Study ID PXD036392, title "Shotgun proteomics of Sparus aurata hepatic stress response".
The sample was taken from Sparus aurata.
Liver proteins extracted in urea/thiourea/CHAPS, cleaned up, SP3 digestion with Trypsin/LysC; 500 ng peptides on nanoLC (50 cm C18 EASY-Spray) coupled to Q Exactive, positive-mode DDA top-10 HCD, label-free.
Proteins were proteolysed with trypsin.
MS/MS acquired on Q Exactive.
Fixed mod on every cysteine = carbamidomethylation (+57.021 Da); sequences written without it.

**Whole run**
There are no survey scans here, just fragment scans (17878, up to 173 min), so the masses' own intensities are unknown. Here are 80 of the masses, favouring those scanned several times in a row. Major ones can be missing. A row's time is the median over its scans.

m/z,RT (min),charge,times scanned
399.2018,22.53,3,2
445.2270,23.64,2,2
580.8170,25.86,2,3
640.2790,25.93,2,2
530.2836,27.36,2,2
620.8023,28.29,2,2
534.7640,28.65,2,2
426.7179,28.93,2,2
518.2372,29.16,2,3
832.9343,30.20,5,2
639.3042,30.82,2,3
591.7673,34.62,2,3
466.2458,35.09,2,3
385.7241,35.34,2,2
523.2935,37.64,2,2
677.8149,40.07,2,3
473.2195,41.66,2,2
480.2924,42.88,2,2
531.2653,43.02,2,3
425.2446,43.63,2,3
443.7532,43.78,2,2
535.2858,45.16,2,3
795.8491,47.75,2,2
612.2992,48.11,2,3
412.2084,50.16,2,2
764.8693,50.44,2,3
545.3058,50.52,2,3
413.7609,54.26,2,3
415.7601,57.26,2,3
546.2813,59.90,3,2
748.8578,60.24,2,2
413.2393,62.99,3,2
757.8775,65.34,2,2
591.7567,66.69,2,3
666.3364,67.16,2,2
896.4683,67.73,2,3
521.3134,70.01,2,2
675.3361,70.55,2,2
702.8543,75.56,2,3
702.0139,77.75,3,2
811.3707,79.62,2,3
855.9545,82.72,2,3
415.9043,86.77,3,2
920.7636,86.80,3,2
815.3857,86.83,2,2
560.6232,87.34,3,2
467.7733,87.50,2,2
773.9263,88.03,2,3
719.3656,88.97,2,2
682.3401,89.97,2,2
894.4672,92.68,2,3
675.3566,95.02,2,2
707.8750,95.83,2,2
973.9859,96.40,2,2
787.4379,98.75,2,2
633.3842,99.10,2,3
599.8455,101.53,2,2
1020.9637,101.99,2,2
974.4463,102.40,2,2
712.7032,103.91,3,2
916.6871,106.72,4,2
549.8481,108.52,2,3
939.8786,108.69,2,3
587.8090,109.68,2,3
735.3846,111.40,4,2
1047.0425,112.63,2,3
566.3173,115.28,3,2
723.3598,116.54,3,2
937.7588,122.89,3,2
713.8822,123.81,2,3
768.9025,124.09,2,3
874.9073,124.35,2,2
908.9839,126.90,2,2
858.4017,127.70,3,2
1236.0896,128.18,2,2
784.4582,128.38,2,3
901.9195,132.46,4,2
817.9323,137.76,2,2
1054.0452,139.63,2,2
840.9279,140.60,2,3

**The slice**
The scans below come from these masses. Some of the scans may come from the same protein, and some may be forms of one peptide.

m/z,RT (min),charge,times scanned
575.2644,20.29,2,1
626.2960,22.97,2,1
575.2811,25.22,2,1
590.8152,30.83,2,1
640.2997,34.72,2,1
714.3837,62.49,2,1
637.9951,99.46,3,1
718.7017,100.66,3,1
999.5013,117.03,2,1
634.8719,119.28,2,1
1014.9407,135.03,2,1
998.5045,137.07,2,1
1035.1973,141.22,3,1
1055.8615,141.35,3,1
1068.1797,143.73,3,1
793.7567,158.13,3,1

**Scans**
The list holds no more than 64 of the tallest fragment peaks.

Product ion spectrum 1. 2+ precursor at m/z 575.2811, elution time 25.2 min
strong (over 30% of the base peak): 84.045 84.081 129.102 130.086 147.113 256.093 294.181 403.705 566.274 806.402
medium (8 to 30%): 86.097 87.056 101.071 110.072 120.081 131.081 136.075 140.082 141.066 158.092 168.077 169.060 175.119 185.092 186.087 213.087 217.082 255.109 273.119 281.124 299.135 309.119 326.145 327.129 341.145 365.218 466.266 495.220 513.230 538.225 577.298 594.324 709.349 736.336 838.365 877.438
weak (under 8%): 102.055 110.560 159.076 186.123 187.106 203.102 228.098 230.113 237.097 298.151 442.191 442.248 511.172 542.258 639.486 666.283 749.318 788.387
Possible identities:
1. QGSAPDQTAFK (confidence 0.99)
What each peak is: y7+ = 806.402 | y7++ = 403.705 | y1-H2O+ = 129.102 | K-NH3 immonium = 84.081 | Q-NH3 immonium = 84.045 | prec-H2O++ = 566.274 | y1+ = 147.113 | b3-NH3+ = 256.093 | y2+ = 294.181 | y1-NH3+ = 130.086 | y6+ = 709.349 | b4-H2O+ = 326.145 | a1+ = 101.071 | y4+ = 466.266 | b3-H2O+ = 255.109 | F immonium = 120.081 | int(PDQ) = 341.145 | int(PD) = 213.087 | b2+ = 186.087 | b2-H2O+ = 168.077 | y5+ = 594.324 | y3+ = 365.218 | b6-H2O+ = 538.225 | b9-H2O+ = 838.365 | int(PDQTA) = 513.230 | int(SA-H2O) = 141.066 | b2-NH3+ = 169.060 | a2+ = 158.092 | y8+ = 877.438 | b3+ = 273.119 | int(SA-CO) = 131.081 | b4-NH3+ = 327.129 | y5-NH3+ = 577.298 | int(PD-CO) = 185.092 | int(QT) = 230.113 | y7-H2O+ = 788.387 | int(SA) = 159.076 | b7-H2O+ = 666.283 | int(PDQT) = 442.191

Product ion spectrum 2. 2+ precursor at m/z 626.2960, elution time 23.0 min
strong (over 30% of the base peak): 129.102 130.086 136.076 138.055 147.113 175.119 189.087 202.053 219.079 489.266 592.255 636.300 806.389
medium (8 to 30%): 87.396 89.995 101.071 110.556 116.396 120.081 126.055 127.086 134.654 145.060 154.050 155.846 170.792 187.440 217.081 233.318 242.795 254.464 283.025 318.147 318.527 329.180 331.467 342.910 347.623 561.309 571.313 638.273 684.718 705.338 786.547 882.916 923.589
Possible identities:
1. AM[+15.9949]VQTISDQDK (confidence 0.99)
What each peak is: b2+ = 219.079 | y5+ = 592.255 | y1+ = 147.113 | y1-H2O+ = 129.102 | y1-NH3+ = 130.086 | y7+ = 806.389 | b3+ = 318.147 | y6+ = 705.338 | Q immonium = 101.071 | int(VQT) = 329.180

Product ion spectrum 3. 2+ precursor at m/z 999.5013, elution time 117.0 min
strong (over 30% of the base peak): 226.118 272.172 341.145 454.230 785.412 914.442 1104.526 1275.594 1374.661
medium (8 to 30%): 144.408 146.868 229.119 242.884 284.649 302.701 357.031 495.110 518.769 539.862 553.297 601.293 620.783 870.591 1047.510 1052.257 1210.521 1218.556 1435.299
Possible identities:
1. VAPGADLVGNGFDALAEEPR (confidence 0.90)
What each peak is: y12+ = 1275.594 | int(PGAD) = 341.145 | y13+ = 1374.661 | y7+ = 785.412 | int(PGADL) = 454.230 | y2+ = 272.172 | y18++ = 914.442 | int(APG) = 226.118 | y10+ = 1104.526 | y5+ = 601.293 | y9+ = 1047.510 | int(PGADLV) = 553.297 | int(DL) = 229.119 | y11+ = 1218.556

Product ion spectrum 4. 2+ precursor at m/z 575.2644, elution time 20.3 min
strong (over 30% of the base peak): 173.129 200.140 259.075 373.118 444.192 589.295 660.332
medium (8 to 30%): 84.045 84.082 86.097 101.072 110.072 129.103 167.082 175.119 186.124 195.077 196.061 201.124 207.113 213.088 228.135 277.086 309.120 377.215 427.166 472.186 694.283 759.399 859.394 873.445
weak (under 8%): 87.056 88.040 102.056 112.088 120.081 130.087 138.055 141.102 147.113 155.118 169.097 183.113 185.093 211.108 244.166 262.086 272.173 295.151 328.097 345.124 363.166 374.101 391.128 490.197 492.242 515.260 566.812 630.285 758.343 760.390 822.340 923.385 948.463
Possible identities:
1. EM[+15.9949]NVAPDTTR (confidence 0.99)
What each peak is: y6+ = 660.332 | y5+ = 589.295 | b3-H2O+ = 373.118 | b2-H2O+ = 259.075 | y3+ = 377.215 | y8+ = 873.445 | y1+ = 175.119 | b4-H2O+ = 472.186 | b2-CH4SO+ = 213.088 | b2+ = 277.086 | E-H2O immonium = 84.045 | y7+ = 759.399 | a1+ = 102.056 | D immonium = 88.040 | b3+ = 391.128 | N immonium = 87.056 | y4+ = 492.242 | y5++ = 295.151 | int(M[+15.9949]N) = 262.086 | b4+ = 490.197 | R-NH3 immonium = 112.088 | int(AP) = 169.097 | int(AP-CO) = 141.102 | b3-NH3+ = 374.101

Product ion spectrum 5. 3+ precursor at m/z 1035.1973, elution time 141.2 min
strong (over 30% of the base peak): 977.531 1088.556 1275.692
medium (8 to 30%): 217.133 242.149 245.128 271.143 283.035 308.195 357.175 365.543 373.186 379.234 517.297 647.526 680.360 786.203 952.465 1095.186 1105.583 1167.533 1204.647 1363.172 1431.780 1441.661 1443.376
Possible identities:
1. LQQDILEETEPFQTGVAVQPLSYQLEK (confidence 0.90)
What each peak is: y8+ = 977.531 | y11+ = 1275.692 | y9-NH3+ = 1088.556 | int(PFQ) = 373.186 | y5+ = 680.360 | y9+ = 1105.583 | y10+ = 1204.647 | b2+ = 242.149 | y13+ = 1431.780 | int(PF) = 245.128 | y4+ = 517.297 | int(PF-CO) = 217.133 | b8-NH3+ = 952.465 | int(QDI) = 357.175

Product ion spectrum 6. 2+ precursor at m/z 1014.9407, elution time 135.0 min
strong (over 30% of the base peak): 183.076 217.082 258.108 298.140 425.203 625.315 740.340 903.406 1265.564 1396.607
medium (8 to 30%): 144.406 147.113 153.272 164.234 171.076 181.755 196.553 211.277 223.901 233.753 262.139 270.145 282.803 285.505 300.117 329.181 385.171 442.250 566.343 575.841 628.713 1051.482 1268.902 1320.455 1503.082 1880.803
Possible identities:
1. DTVSTEMTNFYDTVYDK (confidence 0.99)
What each peak is: b3-H2O+ = 298.140 | y10+ = 1265.564 | y3+ = 425.203 | y11+ = 1396.607 | b2+ = 217.082 | y7+ = 903.406 | y5+ = 625.315 | y6+ = 740.340 | y1+ = 147.113 | b4-H2O+ = 385.171 | y2+ = 262.139

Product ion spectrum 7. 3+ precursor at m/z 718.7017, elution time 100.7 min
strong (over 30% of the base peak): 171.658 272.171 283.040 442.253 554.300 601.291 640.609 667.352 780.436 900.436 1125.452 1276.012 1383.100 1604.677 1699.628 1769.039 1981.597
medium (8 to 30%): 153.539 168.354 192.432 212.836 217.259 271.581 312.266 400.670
Possible identities:
1. RVAPGADLVGNGFDALAEEPR (confidence 0.90)
What each peak is: b7+ = 667.352 | b8+ = 780.436 | y2+ = 272.171 | y5+ = 601.291 | b12++ = 554.300 | y8+ = 900.436

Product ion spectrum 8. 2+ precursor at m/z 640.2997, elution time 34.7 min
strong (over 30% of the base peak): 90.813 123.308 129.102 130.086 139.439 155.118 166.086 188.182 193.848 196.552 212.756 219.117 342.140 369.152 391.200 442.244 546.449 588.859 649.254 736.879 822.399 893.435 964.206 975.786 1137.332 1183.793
Possible identities: unidentified

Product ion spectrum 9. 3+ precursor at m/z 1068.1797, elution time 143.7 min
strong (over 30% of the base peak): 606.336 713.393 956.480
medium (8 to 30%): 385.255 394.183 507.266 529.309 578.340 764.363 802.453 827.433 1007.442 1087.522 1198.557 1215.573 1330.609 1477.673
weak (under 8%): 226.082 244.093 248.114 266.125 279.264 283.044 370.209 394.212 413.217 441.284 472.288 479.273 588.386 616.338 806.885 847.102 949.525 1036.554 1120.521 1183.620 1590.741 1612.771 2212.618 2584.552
Possible identities:
1. HGAQLVPVFSFGENELFDQMENPSGSPLR (confidence 0.99)
What each peak is: b6+ = 606.336 | y7+ = 713.393 | y9+ = 956.480 | y12+ = 1330.609 | y8+ = 827.433 | y3+ = 385.255 | y13+ = 1477.673 | y10+ = 1087.522 | b5+ = 507.266 | y11+ = 1215.573 | b8+ = 802.453 | y5+ = 529.309 | a6+ = 578.340 | b4+ = 394.183 | y11-NH3+ = 1198.557 | y14+ = 1590.741 | b11+ = 1183.620 | int(EN) = 244.093 | b9+ = 949.525 | y4+ = 472.288 | b10+ = 1036.554 | y6+ = 616.338 | b15+ = 1612.771 | b3+ = 266.125 | a5+ = 479.273 | b15++ = 806.885 | b3-H2O+ = 248.114 | int(GAQL) = 370.209 | int(EN-H2O) = 226.082

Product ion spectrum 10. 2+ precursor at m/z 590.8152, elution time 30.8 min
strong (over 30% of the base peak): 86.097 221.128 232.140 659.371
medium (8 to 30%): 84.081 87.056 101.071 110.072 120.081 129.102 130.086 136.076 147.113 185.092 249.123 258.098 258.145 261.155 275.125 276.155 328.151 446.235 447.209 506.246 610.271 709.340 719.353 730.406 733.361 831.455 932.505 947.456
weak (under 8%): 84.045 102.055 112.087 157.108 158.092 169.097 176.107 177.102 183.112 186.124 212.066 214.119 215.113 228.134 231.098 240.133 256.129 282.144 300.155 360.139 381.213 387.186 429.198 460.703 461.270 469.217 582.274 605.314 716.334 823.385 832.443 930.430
Possible identities:
1. TFTTAPTTVNK (confidence 0.99)
What each peak is: a2+ = 221.128 | y6+ = 659.371 | b2+ = 249.123 | y1-H2O+ = 129.102 | N immonium = 87.056 | F immonium = 120.081 | K-NH3 immonium = 84.081 | y9+ = 932.505 | y2+ = 261.155 | y8+ = 831.455 | y1+ = 147.113 | y1-NH3+ = 130.086 | y7+ = 730.406 | int(PTT-H2O) = 282.144 | y4+ = 461.270 | int(PTT) = 300.155
Apparently also in the isolation window: HHATYVNNLNVTEEK (3+, m/z 590.29): b2+ = 275.125 | y2+ = 276.155 | b4+ = 447.209 | y4+ = 506.246 | y5+ = 605.314 | b5+ = 610.271 | b6+ = 709.340 | y6+ = 719.353 | b7+ = 823.385 | y7+ = 832.443

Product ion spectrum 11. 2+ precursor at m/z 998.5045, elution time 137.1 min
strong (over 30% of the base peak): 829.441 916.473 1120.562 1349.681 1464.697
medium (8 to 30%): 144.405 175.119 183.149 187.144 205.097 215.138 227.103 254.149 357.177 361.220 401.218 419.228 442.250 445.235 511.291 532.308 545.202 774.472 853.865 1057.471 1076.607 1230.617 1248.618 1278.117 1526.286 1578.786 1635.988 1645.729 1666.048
Possible identities:
1. FGLTLDTQGFSPEELSVR (confidence 0.99)
What each peak is: y10+ = 1120.562 | y7+ = 829.441 | y13+ = 1464.697 | y8+ = 916.473 | y12+ = 1349.681 | b5+ = 532.308 | y11+ = 1248.618 | int(PE) = 227.103 | y11-H2O+ = 1230.617 | y3+ = 361.220 | b4+ = 419.228 | b4-H2O+ = 401.218 | y1+ = 175.119 | int(LT-CO) = 187.144 | int(LT) = 215.138 | b2+ = 205.097

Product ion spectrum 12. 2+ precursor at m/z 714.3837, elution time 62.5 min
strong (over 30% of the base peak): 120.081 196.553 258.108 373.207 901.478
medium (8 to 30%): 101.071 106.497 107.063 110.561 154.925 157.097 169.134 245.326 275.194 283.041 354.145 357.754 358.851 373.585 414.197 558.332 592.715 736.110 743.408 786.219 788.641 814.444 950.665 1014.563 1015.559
Possible identities:
1. GVQEISANAQALAR (confidence 0.90)
What each peak is: y9+ = 901.478 | b4+ = 414.197 | y8+ = 814.444 | y5+ = 558.332 | y10+ isotope = 1015.559 | y7+ = 743.408 | y10+ = 1014.563 | Q immonium = 101.071 | b2+ = 157.097

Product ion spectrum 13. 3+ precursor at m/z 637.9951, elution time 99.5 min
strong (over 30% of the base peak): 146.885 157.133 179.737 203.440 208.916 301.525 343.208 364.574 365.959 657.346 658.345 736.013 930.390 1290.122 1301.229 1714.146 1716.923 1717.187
Possible identities:
1. FTDVGHDSALVIWQAPR (confidence 0.60)
2. anything else (confidence 0.40)
What each peak is: y5+ = 657.346 | b9+ = 930.390 | y3+ = 343.208

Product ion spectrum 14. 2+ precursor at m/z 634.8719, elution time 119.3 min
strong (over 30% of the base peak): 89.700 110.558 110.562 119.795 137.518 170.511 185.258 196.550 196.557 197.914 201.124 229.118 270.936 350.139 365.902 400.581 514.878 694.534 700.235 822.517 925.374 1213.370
Possible identities:
1. VEFAPLNIPLR (confidence 0.60)
2. anything else (confidence 0.40)
What each peak is: b2+ = 229.118 | y7+ = 822.517 | a2+ = 201.124

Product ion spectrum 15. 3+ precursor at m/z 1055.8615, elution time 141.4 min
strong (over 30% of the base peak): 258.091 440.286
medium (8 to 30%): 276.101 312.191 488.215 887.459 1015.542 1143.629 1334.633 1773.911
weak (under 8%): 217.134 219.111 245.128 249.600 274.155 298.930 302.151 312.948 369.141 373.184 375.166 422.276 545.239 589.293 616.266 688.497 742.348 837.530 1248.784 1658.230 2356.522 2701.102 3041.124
Possible identities:
1. GSMVGPFQDAAFALPISSMDKPVYTDPPVK (confidence 0.60)
2. anything else (confidence 0.40)
What each peak is: y4+ = 440.286 | b3-H2O+ = 258.091 | y16+ = 1773.911 | y9+ = 1015.542 | b3+ = 276.101 | y10+ = 1143.629 | int(PFQD) = 488.215 | y16++ = 887.459 | int(PF-CO) = 217.134 | int(AF) = 219.111 | int(PF) = 245.128 | y4-H2O+ = 422.276 | int(GPF) = 302.151 | b4+ = 375.166 | int(PFQ) = 373.184

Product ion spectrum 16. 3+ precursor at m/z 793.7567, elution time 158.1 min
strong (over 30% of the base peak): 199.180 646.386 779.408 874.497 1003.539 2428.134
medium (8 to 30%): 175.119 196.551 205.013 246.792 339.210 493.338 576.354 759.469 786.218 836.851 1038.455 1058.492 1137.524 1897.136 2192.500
Possible identities:
1. GDPPLWLALENGLEDIASTLVR (confidence 0.90)
What each peak is: y6+ = 646.386 | y9+ = 1003.539 | y8+ = 874.497 | b7+ = 779.408 | y7+ = 759.469 | y1+ = 175.119

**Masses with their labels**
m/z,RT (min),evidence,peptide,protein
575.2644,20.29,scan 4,EM[+15.9949]NVAPDTTR,FN1
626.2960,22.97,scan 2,AM[+15.9949]VQTISDQDK,CD81
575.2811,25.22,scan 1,QGSAPDQTAFK,"Complement component 6, duplicate 2 (A0A671WTN8)"
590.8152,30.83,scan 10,TFTTAPTTVNK,Hephaestin (A0A671YT73)
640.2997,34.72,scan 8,not assigned,-
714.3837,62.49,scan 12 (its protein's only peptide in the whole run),GVQEISANAQALAR,PDHX (rests on one peptide)
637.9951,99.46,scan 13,FTDVGHDSALVIWQAPR (uncertain),"FN1, if the peptide is right"
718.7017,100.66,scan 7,RVAPGADLVGNGFDALAEEPR,"Complement component 6, duplicate 2 (A0A671WTN8)"
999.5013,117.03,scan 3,VAPGADLVGNGFDALAEEPR,"Complement component 6, duplicate 2 (A0A671WTN8)"
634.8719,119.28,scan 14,VEFAPLNIPLR (uncertain),"mogat3a, if the peptide is right"
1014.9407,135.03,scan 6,DTVSTEMTNFYDTVYDK,CD81
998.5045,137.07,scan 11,FGLTLDTQGFSPEELSVR,SHSP domain-containing protein (A0A671VX99)
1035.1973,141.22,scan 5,LQQDILEETEPFQTGVAVQPLSYQLEK,SHSP domain-containing protein (A0A671VX99)
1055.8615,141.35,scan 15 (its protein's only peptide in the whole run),GSMVGPFQDAAFALPISSMDKPVYTDPPVK (uncertain),"PIN4, if the peptide is right (rests on one peptide)"
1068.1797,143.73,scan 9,HGAQLVPVFSFGENELFDQMENPSGSPLR,mogat3a
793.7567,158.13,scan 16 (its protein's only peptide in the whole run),GDPPLWLALENGLEDIASTLVR,ANKFY1 (rests on one peptide)

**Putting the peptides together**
- Scans 1, 3 and 7: 3 peptides of Complement component 6, duplicate 2 (LOC115592262, A0A671WTN8). These scans cover residues 258-278 and 537-547 of its 1012 residues.
- Scans 2 and 6: 2 peptides of Tetraspanin (CD81, A0A671U7Q3). These scans cover residues 117-144 of its 239 residues.
- Scans 5 and 11: 2 peptides of SHSP domain-containing protein (A0A671VX99). These scans cover residues 107-133 and 138-155 of its 245 residues.